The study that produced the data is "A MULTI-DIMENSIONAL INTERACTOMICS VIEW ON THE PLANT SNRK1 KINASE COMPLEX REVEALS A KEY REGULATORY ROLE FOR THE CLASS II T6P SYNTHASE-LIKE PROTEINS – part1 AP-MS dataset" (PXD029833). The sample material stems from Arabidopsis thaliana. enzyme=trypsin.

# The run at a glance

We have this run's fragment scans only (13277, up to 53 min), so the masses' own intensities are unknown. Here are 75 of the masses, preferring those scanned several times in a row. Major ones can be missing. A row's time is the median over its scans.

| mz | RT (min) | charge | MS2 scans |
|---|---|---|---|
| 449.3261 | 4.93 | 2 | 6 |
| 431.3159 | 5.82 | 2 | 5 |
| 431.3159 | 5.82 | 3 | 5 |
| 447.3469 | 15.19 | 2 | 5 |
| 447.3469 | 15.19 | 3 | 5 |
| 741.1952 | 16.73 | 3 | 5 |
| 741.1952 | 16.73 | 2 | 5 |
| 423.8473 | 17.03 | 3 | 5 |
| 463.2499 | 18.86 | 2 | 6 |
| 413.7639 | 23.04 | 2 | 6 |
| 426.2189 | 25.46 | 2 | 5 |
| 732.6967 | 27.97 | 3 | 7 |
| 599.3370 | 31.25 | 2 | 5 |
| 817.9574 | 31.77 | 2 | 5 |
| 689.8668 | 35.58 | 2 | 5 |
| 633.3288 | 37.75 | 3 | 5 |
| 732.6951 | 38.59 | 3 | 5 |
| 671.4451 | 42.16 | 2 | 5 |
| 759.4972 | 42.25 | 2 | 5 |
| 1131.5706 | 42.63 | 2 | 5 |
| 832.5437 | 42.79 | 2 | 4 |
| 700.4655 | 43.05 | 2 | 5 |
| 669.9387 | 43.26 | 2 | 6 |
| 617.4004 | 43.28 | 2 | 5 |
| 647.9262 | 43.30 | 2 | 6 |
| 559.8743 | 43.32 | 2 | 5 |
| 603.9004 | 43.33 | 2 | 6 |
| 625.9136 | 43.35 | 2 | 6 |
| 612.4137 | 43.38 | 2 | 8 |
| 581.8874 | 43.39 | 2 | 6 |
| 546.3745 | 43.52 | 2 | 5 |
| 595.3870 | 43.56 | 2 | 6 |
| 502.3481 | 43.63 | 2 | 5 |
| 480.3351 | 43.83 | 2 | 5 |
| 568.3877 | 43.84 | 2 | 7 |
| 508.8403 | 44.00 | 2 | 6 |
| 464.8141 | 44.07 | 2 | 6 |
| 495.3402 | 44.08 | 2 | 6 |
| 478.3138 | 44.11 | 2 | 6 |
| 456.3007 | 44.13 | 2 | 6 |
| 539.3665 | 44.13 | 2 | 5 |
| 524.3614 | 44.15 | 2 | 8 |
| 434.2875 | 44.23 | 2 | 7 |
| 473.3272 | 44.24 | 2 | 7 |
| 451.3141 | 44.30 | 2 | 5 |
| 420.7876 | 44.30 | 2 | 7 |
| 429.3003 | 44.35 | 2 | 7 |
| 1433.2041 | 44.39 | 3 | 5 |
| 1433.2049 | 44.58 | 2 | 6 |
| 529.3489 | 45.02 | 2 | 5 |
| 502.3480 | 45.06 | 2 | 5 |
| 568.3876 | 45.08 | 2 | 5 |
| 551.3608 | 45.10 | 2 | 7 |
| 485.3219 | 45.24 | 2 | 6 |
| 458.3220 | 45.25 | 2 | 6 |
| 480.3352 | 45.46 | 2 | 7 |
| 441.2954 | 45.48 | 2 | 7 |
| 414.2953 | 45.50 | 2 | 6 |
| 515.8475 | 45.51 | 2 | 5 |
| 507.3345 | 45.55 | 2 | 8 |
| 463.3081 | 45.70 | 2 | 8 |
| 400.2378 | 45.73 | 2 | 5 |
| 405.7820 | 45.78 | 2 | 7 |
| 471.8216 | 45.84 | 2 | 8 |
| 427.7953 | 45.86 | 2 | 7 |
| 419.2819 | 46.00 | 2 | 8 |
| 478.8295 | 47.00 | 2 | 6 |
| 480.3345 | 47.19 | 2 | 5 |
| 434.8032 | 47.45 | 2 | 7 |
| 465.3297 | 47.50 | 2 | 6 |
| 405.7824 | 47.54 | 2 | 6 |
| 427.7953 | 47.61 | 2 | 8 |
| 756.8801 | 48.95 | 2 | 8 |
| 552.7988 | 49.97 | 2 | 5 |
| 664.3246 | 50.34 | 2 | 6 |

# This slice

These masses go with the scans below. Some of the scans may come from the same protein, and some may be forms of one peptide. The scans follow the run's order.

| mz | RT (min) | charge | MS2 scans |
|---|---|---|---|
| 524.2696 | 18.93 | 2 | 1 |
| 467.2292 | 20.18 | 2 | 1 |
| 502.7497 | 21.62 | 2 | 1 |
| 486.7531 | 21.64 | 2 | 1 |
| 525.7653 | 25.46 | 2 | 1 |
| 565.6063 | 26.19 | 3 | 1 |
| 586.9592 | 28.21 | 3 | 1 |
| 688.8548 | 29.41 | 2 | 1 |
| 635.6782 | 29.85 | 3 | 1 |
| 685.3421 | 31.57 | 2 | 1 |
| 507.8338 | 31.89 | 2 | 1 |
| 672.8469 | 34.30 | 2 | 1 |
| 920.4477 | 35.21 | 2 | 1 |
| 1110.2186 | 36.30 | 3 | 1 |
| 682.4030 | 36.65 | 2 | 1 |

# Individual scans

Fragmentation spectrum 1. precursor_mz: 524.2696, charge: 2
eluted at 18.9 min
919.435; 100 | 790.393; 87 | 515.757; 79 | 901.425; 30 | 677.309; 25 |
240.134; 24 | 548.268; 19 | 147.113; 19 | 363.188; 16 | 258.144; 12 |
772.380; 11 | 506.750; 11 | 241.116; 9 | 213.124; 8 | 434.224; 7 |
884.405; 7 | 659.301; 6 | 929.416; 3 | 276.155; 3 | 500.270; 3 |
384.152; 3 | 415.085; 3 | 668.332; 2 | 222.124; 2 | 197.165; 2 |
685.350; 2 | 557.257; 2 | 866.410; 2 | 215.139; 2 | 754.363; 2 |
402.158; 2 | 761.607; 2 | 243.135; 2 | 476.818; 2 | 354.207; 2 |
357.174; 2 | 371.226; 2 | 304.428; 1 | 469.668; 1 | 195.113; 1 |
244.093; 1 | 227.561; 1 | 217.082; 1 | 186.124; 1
Possible peptides: {"KELENASEK": 0.99}
From: Protein DSS1 HOMOLOG ON CHROMOSOME V (DSS1(V), Q9FL96)
Assigned peaks: y(1) (147.113), y(2) (276.155), y(3) (363.188), y(4) (434.224), y(5) (548.268), y(6) (677.309), y(7) (790.393), y(8) (919.435), b(2) (258.144), b(3) (371.226), b(4) (500.270), b(6) (685.350), b(7) (772.380), b(8) (901.425), y(6)-H2O (659.301), b(2)-H2O (240.134), b(2)-NH3 (241.116), b(8)-NH3 (884.405), prec-NH3^2 (515.757), internal-EL-CO (215.139), internal-SE (217.082), internal-EL (243.135), internal-EN (244.093), internal-LEN (357.174), internal-ENAS (402.158)

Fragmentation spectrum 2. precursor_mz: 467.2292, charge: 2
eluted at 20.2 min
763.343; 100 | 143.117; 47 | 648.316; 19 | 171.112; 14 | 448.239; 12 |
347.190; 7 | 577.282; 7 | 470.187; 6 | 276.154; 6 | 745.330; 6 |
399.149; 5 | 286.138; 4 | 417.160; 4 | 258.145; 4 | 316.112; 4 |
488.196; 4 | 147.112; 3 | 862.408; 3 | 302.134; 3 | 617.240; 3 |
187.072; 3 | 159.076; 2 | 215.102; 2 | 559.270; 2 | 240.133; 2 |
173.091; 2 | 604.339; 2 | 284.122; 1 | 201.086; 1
Possible peptides: {"AVDAETAEK": 0.99}
From: Immunoglobulin G-binding protein G (spg, P06654, Streptococcus sp.), a common contaminant
Assigned peaks: y(1) (147.112), y(2) (276.154), y(3) (347.190), y(4) (448.239), y(5) (577.282), y(6) (648.316), y(7) (763.343), y(8) (862.408), b(2) (171.112), b(3) (286.138), y(5)-H2O (559.270), y(7)-H2O (745.330), a(2) (143.117), a(3) (258.145), internal-DA-CO (159.076), internal-TA (173.091), internal-DA (187.072), internal-AE (201.086), internal-VD (215.102), internal-AET-H2O (284.122), internal-AET (302.134), internal-DAE (316.112), internal-DAET (417.160)

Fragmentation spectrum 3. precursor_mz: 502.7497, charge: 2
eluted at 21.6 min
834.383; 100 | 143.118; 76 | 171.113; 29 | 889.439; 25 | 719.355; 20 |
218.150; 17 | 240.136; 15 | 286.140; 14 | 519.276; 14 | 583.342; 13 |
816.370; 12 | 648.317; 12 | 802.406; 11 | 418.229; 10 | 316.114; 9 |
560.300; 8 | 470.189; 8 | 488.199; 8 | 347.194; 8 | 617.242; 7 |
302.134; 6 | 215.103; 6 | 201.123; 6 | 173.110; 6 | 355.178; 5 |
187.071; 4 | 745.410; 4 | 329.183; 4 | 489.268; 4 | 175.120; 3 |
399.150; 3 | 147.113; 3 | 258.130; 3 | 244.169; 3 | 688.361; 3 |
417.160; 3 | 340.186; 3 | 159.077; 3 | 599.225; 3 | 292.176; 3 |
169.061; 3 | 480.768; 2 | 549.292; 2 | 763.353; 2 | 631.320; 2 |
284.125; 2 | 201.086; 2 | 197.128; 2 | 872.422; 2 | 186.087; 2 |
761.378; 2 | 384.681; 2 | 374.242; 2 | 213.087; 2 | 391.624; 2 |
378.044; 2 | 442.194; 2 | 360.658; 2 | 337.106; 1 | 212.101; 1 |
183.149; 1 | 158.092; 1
Relative to scan 2, the neutral mass is about 71.04 Da heavier. Shared peaks include scan 2's b(2) and b(3). Moved by the same mass: that scan's y(1) to 218.150 (y(2) here), y(2) to 347.194 (y(3) here), y(3) to 418.229 (y(4) here), y(4) to 519.276 (y(5) here), y(5) to 648.317 (y(6) here).
Possible peptides: {"AVDAETAEKA": 0.99}
From: Immunoglobulin G-binding protein G (spg, P06654, Streptococcus sp.), a common contaminant
Assigned peaks: y(2) (218.150), y(3) (347.194), y(4) (418.229), y(5) (519.276), y(6) (648.317), y(7) (719.355), y(8) (834.383), b(2) (171.113), b(3) (286.140), y(2)-NH3 (201.123), y(3)-H2O (329.183), y(8)-H2O (816.370), a(2) (143.118), internal-DA-CO (159.077), internal-DA (187.071), internal-AE (201.086), internal-VD (215.103), internal-AET-H2O (284.125), internal-AET (302.134), internal-DAE (316.114), internal-DAET (417.160)

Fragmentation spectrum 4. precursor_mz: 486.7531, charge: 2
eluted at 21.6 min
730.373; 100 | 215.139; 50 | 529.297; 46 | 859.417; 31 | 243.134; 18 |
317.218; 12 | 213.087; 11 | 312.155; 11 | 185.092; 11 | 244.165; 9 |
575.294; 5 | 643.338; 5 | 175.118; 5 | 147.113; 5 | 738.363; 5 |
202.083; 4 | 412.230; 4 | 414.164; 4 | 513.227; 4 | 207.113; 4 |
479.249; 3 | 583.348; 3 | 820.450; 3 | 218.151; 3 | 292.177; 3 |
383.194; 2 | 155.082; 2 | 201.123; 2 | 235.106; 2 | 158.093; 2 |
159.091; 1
Possible peptides: {"LESNPDVAK": 0.99}
From: Pentatricopeptide repeat-containing protein At3g02490, mitochondrial (C24_LOCUS22266, A0A5S9Y4W8)
Assigned peaks: y(1) (147.113), y(2) (218.151), y(3) (317.218), y(5) (529.297), y(6) (643.338), y(7) (730.373), y(8) (859.417), b(2) (243.134), y(2)-NH3 (201.123), b(3)-H2O (312.155), a(2) (215.139), internal-PD-CO (185.092), internal-SN (202.083), internal-PD (213.087), internal-PDVA (383.194), internal-SNPD (414.164)

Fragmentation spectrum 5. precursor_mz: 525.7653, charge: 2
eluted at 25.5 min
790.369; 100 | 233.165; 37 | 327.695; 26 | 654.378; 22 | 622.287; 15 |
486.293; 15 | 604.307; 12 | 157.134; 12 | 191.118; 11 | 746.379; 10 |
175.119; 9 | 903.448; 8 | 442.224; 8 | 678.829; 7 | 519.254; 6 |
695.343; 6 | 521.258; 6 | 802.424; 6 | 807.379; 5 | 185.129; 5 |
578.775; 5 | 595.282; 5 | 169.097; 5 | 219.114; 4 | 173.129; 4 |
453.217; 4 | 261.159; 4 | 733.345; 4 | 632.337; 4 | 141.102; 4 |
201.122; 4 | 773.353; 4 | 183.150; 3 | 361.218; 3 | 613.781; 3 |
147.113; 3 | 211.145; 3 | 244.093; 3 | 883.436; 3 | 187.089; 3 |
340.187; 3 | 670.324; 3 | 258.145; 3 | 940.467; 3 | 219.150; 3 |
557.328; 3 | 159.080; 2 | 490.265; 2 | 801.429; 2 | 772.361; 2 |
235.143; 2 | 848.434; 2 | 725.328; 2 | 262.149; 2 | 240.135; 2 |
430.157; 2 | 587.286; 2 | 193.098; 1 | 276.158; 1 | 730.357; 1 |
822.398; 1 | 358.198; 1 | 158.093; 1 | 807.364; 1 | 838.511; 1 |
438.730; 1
Possible peptides: {"FIGENEVSR": 0.99}
From: hypothetical protein (At2g35605, A0A178VYP2)
Assigned peaks: y(1) (175.119), y(2) (262.149), y(3) (361.218), y(4) (490.265), y(5) (604.307), y(6) (733.345), y(7) (790.369), y(8) (903.448), b(2) (261.159), y(1)-NH3 (158.093), y(5)-NH3 (587.286), y(7)-NH3 (773.353), b(7)-NH3 (772.361), a(2) (233.165), internal-EN (244.093), internal-GENE (430.157)

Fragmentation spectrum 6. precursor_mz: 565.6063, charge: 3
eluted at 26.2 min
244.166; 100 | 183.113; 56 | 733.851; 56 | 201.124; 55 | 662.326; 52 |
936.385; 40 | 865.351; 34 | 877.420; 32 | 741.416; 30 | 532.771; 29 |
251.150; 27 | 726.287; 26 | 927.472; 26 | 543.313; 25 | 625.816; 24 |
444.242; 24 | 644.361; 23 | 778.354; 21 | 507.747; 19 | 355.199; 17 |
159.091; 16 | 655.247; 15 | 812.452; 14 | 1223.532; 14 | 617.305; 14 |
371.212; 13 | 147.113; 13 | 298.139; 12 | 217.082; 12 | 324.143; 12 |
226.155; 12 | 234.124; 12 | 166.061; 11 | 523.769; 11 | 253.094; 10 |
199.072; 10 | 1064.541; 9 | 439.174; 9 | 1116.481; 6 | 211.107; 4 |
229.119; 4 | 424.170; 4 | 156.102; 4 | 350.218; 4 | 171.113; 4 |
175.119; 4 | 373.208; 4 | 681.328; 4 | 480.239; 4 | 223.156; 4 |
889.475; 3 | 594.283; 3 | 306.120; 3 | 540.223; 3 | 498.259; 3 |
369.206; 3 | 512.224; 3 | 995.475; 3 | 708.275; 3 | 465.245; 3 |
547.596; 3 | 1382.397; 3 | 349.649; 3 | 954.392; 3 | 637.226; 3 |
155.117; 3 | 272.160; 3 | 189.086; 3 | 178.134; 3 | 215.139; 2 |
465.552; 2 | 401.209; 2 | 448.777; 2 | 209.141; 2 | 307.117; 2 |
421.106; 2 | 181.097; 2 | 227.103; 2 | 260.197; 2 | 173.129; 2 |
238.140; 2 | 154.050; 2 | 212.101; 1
Possible peptides: {"EVSEWHDAPTVAEPK": 0.99}
From: Uncharacterized protein (Q9FMN9)
Assigned peaks: y(1) (147.113), y(2) (244.166), y(3) (373.208), y(4) (444.242), y(5) (543.313), y(5)^2 (272.160), y(6) (644.361), y(7) (741.416), y(7)^2 (371.212), y(8) (812.452), y(9) (927.472), y(10) (1064.541), y(10)^2 (532.771), y(11)^2 (625.816), y(13)^2 (733.851), b(2) (229.119), b(8) (954.392), y(2)-H2O (226.155), y(3)-H2O (355.199), y(10)-H2O^2 (523.769), y(11)-NH3^2 (617.305), y(12)-H2O^2 (681.328), b(2)-H2O (211.107), b(3)-H2O (298.139), b(7)-H2O (865.351), b(8)-H2O (936.385), a(2) (201.124), internal-VA (171.113), internal-SE-CO (189.086), internal-SE-H2O (199.072), internal-SE (217.082), internal-EP (227.103), internal-HD (253.094), internal-WH (324.143), internal-WHD (439.174), internal-PTVAE (498.259), internal-SEWH (540.223), imm. W (159.091)

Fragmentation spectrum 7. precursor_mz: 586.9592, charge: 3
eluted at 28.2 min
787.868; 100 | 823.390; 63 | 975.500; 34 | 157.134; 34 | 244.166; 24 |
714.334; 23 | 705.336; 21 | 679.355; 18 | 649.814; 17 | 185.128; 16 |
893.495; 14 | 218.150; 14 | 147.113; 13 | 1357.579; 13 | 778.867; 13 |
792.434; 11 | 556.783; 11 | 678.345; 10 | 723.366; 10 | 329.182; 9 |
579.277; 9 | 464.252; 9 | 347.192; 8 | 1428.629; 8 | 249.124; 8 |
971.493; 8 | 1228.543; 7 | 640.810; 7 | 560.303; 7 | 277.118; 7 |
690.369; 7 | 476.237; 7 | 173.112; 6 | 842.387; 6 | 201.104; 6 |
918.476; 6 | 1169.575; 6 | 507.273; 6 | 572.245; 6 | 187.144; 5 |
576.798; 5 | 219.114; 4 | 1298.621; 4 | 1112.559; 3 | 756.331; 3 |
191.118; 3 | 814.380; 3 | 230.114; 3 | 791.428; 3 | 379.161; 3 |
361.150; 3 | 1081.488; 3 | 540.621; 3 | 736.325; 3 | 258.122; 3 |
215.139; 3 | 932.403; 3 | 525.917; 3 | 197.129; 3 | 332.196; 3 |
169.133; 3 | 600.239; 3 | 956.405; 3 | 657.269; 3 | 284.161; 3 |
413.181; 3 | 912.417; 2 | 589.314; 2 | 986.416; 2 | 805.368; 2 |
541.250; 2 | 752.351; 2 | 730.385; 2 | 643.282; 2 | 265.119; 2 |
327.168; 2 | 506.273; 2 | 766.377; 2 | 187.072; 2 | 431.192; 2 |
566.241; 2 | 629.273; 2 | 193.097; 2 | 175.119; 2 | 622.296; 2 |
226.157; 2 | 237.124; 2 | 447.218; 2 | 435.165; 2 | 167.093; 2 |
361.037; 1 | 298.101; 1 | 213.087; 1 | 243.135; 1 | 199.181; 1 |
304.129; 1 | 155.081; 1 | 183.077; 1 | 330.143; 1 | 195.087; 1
Possible peptides: {"LAFEEGHGVETLEEAK": 0.99}
From: CREG-like beta-barrel domain-containing protein (AXX17_At3g22590, A0A178VLY9)
Assigned peaks: y(1) (147.113), y(2) (218.150), y(3) (347.192), y(4) (476.237), y(5) (589.314), y(6) (690.369), y(8) (918.476), y(9) (975.500), y(10) (1112.559), y(10)^2 (556.783), y(11) (1169.575), y(12) (1298.621), y(12)^2 (649.814), y(13)^2 (714.334), y(14)^2 (787.868), y(15)^2 (823.390), b(2) (185.128), b(3) (332.196), y(3)-H2O (329.182), y(12)-H2O^2 (640.810), y(13)-H2O^2 (705.336), y(14)-H2O^2 (778.867), y(15)-H2O^2 (814.380), a(2) (157.134), internal-GH-CO (167.093), internal-EG (187.072), internal-TL-CO (187.144), internal-AF-CO (191.118), internal-GH (195.087), internal-TL-H2O (197.129), internal-TL (215.139), internal-AF (219.114), internal-LE (243.135), internal-FE-CO (249.124), internal-FE (277.118)

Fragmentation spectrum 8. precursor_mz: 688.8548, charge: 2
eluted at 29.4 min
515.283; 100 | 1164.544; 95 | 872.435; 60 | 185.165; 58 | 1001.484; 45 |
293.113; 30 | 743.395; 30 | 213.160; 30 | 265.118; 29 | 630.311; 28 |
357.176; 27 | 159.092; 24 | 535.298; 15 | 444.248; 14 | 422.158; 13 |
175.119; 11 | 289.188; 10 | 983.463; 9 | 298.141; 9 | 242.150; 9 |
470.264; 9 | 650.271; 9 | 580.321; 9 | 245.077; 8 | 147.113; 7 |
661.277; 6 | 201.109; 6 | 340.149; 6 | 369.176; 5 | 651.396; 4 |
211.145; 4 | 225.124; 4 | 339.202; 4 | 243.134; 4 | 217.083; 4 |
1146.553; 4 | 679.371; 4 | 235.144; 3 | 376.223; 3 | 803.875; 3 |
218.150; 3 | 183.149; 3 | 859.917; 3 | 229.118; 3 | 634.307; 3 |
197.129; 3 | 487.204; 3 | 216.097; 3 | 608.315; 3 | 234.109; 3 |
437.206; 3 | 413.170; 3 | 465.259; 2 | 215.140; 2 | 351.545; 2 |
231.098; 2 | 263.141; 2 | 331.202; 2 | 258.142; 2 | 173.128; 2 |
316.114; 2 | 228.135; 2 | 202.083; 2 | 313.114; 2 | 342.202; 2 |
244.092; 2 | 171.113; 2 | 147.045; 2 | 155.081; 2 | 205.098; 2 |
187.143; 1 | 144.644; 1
Possible peptides: {"LVYEELDPEAAK": 0.99}
From: Uncharacterized protein (Q9FMN9)
Assigned peaks: y(1) (147.113), y(2) (218.150), y(3) (289.188), y(5) (515.283), y(6) (630.311), y(7) (743.395), y(8) (872.435), y(9) (1001.484), y(10) (1164.544), b(2) (213.160), b(3) (376.223), b(5) (634.307), y(9)-H2O (983.463), a(2) (185.165), internal-EL-CO (215.140), internal-EL-H2O (225.124), internal-LD (229.118), internal-VY-CO (235.144), internal-EL (243.134), internal-VY (263.141), internal-YE-CO (265.118), internal-YE (293.113), internal-PEA (298.141), internal-PEAA (369.176), internal-DPEA (413.170), internal-YEE (422.158), internal-EELD (487.204)

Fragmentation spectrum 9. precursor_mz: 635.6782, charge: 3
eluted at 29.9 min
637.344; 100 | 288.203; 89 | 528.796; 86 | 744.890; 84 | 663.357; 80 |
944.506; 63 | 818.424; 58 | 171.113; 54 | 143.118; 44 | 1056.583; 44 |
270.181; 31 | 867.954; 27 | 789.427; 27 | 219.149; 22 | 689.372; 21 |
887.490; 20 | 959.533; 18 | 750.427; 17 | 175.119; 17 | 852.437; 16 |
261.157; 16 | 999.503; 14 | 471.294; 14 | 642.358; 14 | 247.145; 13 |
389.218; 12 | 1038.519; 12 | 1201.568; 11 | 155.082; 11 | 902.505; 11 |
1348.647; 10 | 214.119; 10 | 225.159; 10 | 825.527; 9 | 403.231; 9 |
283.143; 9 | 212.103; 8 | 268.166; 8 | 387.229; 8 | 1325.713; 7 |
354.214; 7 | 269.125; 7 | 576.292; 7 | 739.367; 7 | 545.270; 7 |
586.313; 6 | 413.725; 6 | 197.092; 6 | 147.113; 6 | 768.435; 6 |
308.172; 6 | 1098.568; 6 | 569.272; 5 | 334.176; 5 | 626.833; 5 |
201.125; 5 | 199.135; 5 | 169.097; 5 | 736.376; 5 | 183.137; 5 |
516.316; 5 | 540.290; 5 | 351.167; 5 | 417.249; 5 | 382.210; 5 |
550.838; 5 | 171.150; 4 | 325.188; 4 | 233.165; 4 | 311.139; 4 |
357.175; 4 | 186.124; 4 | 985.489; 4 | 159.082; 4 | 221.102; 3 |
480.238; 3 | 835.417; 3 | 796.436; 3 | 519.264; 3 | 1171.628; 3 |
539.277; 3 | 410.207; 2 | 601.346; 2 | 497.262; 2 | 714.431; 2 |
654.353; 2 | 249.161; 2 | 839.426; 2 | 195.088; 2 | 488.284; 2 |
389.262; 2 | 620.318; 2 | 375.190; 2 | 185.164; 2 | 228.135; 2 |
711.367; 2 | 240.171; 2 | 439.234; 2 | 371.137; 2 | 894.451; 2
Possible peptides: {"AVVFYGPNIGHIPHDIR": 0.99}
From: Small ribosomal subunit protein uS4m (RPS4, Q31708)
Assigned peaks: y(1) (175.119), y(2) (288.203), y(3) (403.231), y(4) (540.290), y(6) (750.427), y(7) (887.490), y(8) (944.506), y(10) (1171.628), y(10)^2 (586.313), y(12) (1325.713), y(12)^2 (663.357), y(13)^2 (744.890), y(14)^2 (818.424), y(15)^2 (867.954), b(2) (171.113), b(3) (270.181), b(4) (417.249), y(5)-NH3 (620.318), y(12)-H2O^2 (654.353), y(13)-NH3^2 (736.376), a(2) (143.118), internal-GP (155.082), internal-GH (195.088), internal-PN (212.103), internal-VF-CO (219.149), internal-NI (228.135), internal-VF (247.145), internal-GPN (269.125), internal-FY-CO (283.143), internal-IGH (308.172), internal-FY (311.139), internal-PNI (325.188), internal-GPNI (382.210), internal-VFY (410.207), internal-PNIGH (519.264)

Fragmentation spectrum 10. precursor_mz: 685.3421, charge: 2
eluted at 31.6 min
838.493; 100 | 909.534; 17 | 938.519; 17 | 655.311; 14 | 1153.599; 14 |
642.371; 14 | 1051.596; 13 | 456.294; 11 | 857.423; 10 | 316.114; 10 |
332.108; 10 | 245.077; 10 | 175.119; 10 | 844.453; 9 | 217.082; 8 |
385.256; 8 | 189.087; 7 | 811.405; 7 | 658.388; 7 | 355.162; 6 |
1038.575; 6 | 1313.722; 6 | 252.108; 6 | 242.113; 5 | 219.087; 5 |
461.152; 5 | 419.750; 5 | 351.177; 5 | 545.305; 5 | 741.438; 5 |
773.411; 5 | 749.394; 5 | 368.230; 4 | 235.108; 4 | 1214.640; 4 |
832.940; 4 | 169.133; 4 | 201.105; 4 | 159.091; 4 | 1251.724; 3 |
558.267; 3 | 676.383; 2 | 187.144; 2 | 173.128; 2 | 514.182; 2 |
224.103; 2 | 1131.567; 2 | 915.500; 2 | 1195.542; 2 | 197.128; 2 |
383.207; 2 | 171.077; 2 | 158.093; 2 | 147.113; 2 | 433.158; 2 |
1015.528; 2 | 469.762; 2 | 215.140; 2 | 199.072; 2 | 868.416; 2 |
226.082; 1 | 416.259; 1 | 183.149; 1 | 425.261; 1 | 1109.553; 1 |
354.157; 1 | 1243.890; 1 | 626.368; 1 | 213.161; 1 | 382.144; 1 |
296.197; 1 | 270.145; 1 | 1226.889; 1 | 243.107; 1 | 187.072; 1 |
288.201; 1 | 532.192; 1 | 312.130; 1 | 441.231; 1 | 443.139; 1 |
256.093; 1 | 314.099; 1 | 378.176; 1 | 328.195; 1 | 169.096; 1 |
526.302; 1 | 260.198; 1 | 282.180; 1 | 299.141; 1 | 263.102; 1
Possible peptides: {"SEDEAPVWAPLR": 0.99}
From: Rrp15p protein (MIF21.13, F4K087)
Assigned peaks: y(1) (175.119), y(2) (288.201), y(3) (385.256), y(4) (456.294), y(5) (642.371), y(6) (741.438), y(7) (838.493), y(7)^2 (419.750), y(8) (909.534), y(9) (1038.575), y(10) (1153.599), b(2) (217.082), b(3) (332.108), b(4) (461.152), b(5) (532.192), y(1)-NH3 (158.093), y(3)-NH3 (368.230), b(2)-H2O (199.072), b(3)-H2O (314.099), b(4)-H2O (443.139), b(5)-H2O (514.182), a(2) (189.087), a(4) (433.158), internal-AP (169.096), internal-PV-CO (169.133), internal-PV (197.128), internal-ED (245.077), internal-APL (282.180), internal-DEA (316.114), internal-PVW (383.207), imm. W (159.091)

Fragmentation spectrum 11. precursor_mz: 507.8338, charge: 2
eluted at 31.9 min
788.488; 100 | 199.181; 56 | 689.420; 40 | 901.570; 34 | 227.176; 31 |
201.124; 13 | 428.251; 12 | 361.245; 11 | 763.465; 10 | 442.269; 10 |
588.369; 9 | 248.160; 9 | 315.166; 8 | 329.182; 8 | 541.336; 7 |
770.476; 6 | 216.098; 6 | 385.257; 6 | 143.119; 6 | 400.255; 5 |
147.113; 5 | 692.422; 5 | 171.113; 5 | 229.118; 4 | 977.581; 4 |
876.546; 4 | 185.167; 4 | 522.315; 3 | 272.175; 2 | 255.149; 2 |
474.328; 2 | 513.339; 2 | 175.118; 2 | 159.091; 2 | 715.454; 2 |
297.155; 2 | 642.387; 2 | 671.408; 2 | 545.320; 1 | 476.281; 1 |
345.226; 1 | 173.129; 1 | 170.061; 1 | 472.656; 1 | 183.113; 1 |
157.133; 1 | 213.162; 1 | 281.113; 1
Possible peptides: {"ILVTNLLTK": 0.99}
From: Pentatricopeptide repeat-containing protein At3g02490, mitochondrial (C24_LOCUS22266, A0A5S9Y4W8)
Assigned peaks: y(1) (147.113), y(2) (248.160), y(3) (361.245), y(4) (474.328), y(5) (588.369), y(6) (689.420), y(7) (788.488), y(8) (901.570), b(2) (227.176), b(5) (541.336), y(6)-H2O (671.408), y(7)-H2O (770.476), a(2) (199.181), a(5) (513.339), internal-VT-CO (173.129), internal-VT-H2O (183.113), internal-VT (201.124), internal-LV (213.162), internal-TN (216.098), internal-VTN-H2O (297.155), internal-VTN (315.166), internal-TNL (329.182), internal-LVTN (428.251), internal-TNLL (442.269)

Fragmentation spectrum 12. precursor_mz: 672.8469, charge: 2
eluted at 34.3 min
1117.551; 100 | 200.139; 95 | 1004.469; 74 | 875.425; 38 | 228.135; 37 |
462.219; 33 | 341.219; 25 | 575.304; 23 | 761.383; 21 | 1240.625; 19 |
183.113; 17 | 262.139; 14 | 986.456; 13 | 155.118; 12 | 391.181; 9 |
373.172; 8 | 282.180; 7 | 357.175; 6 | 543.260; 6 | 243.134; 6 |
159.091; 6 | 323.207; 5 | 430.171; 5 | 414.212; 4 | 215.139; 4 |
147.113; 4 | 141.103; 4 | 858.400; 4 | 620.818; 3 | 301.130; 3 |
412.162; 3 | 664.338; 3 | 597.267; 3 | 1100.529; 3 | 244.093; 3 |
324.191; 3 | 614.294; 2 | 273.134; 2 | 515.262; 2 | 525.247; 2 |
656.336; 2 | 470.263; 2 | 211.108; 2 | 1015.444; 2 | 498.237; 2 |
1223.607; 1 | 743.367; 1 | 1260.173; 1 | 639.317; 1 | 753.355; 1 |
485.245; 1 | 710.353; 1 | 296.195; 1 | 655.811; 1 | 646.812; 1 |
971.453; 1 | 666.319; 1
Possible peptides: {"NLLENWLAEDK": 0.99}
From: Clathrin heavy chain 1 (CHC1, Q0WNJ6) (or a close relative)
Assigned peaks: y(1) (147.113), y(2) (262.139), y(3) (391.181), y(4) (462.219), y(5) (575.304), y(6) (761.383), y(7) (875.425), y(8) (1004.469), y(9) (1117.551), b(2) (228.135), b(3) (341.219), b(4) (470.263), y(3)-H2O (373.172), y(6)-H2O (743.367), y(7)-NH3 (858.400), y(8)-H2O (986.456), y(9)-NH3 (1100.529), b(2)-NH3 (211.108), b(3)-H2O (323.207), b(3)-NH3 (324.191), b(6)-NH3 (753.355), a(2) (200.139), internal-LE-CO (215.139), internal-LE (243.134), internal-EN (244.093), internal-NW-CO (273.134), internal-NW (301.130), internal-LEN (357.175), internal-ENW-H2O (412.162), internal-NWL (414.212), internal-ENW (430.171), internal-LENW (543.260), imm. W (159.091)

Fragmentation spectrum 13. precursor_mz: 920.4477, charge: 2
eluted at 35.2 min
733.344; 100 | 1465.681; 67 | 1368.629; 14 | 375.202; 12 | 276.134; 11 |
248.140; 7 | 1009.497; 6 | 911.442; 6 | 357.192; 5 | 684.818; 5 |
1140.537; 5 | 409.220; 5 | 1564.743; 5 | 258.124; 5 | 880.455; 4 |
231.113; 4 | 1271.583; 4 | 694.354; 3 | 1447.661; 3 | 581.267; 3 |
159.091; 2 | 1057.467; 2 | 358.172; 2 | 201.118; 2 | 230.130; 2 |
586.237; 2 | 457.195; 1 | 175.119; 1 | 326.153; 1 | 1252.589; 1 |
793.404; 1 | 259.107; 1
Possible peptides: {"QFVPPMMESVLGDYAR": 0.99}
From: Protein EXPORTIN 1A (XPO1, Q9SMV6)
Assigned peaks: y(1) (175.119), y(3) (409.220), y(5) (581.267), y(6) (694.354), y(8) (880.455), y(9) (1009.497), y(10) (1140.537), y(11) (1271.583), y(12) (1368.629), y(12)^2 (684.818), y(13) (1465.681), y(13)^2 (733.344), y(14) (1564.743), b(2) (276.134), b(3) (375.202), y(13)-H2O (1447.661), b(2)-H2O (258.124), b(2)-NH3 (259.107), b(3)-H2O (357.192), b(3)-NH3 (358.172), a(2) (248.140), prec-H2O^2 (911.442), internal-PPM (326.153), internal-PPMM (457.195), internal-PPMME (586.237)

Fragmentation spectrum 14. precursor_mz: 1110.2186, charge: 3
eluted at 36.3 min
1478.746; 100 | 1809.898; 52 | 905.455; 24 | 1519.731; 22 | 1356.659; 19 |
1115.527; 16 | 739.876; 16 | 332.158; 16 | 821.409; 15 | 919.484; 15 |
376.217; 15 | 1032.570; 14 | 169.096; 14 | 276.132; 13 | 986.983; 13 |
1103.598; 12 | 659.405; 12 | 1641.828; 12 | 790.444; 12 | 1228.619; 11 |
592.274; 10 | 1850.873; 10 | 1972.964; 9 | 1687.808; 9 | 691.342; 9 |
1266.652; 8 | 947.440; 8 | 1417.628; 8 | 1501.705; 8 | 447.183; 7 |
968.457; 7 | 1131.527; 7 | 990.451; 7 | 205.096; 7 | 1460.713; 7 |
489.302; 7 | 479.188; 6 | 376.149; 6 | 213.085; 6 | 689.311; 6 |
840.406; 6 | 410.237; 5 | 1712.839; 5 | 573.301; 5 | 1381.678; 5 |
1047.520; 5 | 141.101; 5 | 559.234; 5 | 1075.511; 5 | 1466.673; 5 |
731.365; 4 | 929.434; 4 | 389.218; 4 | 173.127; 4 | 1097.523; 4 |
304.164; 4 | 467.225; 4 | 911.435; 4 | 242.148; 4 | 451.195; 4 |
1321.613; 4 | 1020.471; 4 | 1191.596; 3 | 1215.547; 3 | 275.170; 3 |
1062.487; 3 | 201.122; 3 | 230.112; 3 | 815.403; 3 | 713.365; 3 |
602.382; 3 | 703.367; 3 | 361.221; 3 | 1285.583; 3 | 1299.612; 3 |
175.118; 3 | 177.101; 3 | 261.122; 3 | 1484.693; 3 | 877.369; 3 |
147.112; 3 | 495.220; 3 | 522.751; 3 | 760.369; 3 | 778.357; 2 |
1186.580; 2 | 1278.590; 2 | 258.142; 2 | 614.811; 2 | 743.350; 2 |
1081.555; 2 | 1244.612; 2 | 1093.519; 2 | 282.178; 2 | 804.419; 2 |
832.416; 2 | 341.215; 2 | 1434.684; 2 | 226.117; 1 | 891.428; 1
Possible peptides: no peptide assigned
Several fragments fit a peptide of similar m/z: GFAIGNGLTDPALQYPAYPDYALEMGLITQK/3 at m/z 1109.89, with y(1) (147.112), b(2) (205.096), y(2) (275.170), b(3) (276.132), y(3) (376.217), b(4) (389.218), y(4) (489.302), y(6) (659.405), y(7) (790.444), y(9) (1032.570), y(14) (1641.828), y(16) (1809.898), y(17) (1972.964)

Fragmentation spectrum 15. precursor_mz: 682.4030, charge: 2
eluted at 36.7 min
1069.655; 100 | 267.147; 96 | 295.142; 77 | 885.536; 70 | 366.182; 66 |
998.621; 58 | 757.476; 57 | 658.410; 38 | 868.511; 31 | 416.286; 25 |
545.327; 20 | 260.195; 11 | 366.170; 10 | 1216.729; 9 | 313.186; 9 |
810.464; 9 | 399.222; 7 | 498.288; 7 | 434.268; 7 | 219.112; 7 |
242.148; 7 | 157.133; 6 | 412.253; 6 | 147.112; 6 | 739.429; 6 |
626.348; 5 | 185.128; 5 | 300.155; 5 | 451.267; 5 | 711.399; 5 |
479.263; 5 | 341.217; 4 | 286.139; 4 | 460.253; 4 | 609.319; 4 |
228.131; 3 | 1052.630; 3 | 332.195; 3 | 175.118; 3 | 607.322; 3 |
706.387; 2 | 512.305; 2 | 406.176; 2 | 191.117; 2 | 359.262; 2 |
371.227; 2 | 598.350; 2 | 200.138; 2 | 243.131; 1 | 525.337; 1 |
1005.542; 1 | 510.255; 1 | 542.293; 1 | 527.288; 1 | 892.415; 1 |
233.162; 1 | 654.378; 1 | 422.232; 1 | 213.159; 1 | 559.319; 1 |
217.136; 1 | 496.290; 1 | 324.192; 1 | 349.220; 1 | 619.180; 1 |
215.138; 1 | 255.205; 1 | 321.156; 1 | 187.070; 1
Possible peptides: {"FFALQVLEGVIK": 0.99}
From: Protein EXPORTIN 1A (XPO1, Q9SMV6) (or a close relative)
Assigned peaks: y(1) (147.112), y(2) (260.195), y(3) (359.262), y(4) (416.286), y(5) (545.327), y(6) (658.410), y(7) (757.476), y(8) (885.536), y(9) (998.621), y(10) (1069.655), y(11) (1216.729), b(2) (295.142), b(3) (366.182), b(4) (479.263), b(5) (607.322), b(6) (706.387), b(9) (1005.542), y(8)-NH3 (868.511), y(8)-H2O^2 (434.268), y(10)-NH3 (1052.630), a(2) (267.147), a(4) (451.267), internal-AL-CO (157.133), internal-AL (185.128), internal-EG (187.070), internal-FA-CO (191.117), internal-QV-CO (200.138), internal-VL (213.159), internal-LE-CO (215.138), internal-FA (219.112), internal-QV (228.131), internal-LQ (242.148), internal-LE (243.131), internal-EGV (286.139), internal-LEG (300.155), internal-ALQ (313.186), internal-FAL (332.195), internal-LQV (341.217), internal-VLEG (399.222), internal-ALQV (412.253), internal-FALQ (460.253)

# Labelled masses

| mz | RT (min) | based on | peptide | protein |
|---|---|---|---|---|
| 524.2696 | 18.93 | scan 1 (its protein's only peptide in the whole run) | KELENASEK | DSS1(V) (rests on one peptide) |
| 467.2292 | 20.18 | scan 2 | AVDAETAEK | spg of Streptococcus sp., a contaminant |
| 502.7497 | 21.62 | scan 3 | AVDAETAEKA | spg of Streptococcus sp., a contaminant |
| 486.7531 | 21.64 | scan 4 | LESNPDVAK | Pentatricopeptide repeat-containing protein At3g02490, mitochondrial (A0A5S9Y4W8) |
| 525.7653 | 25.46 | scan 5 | FIGENEVSR | hypothetical protein (A0A178VYP2) |
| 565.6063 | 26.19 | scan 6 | EVSEWHDAPTVAEPK | Uncharacterized protein (Q9FMN9) |
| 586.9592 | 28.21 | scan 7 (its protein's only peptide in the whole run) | LAFEEGHGVETLEEAK | CREG-like beta-barrel domain-containing protein (A0A178VLY9) (rests on one peptide) |
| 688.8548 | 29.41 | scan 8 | LVYEELDPEAAK | Uncharacterized protein (Q9FMN9) |
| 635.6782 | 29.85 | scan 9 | AVVFYGPNIGHIPHDIR | RPS4 |
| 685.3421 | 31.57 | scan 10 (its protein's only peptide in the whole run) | SEDEAPVWAPLR | MIF21.13 (rests on one peptide) |
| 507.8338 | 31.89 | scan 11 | ILVTNLLTK | Pentatricopeptide repeat-containing protein At3g02490, mitochondrial (A0A5S9Y4W8) |
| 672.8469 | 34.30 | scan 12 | NLLENWLAEDK | CHC1 (or a close relative) |
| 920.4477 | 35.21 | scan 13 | QFVPPMMESVLGDYAR | XPO1 |
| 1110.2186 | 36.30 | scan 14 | no label | - |
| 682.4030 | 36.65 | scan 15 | FFALQVLEGVIK | XPO1 (or a close relative) |

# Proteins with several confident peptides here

- Scans 2 and 3: 2 peptides of Immunoglobulin G-binding protein G (spg, P06654, Streptococcus sp.), a common contaminant. These scans cover residues 316-325 of its 448 residues.
- Scans 4 and 11: 2 peptides of Pentatricopeptide repeat-containing protein At3g02490, mitochondrial (C24_LOCUS22266, A0A5S9Y4W8). These scans cover residues 126-134 and 543-551 of its 667 residues.
- Scans 6 and 8: 2 peptides of Uncharacterized protein (Q9FMN9). These scans cover residues 97-111 and 208-219 of its 225 residues.
- Scans 13 and 15: 2 peptides of Protein EXPORTIN 1A (XPO1, Q9SMV6). These scans cover residues 68-79 and 778-793 of its 1075 residues. 1 of the peptides could also come from a close relative.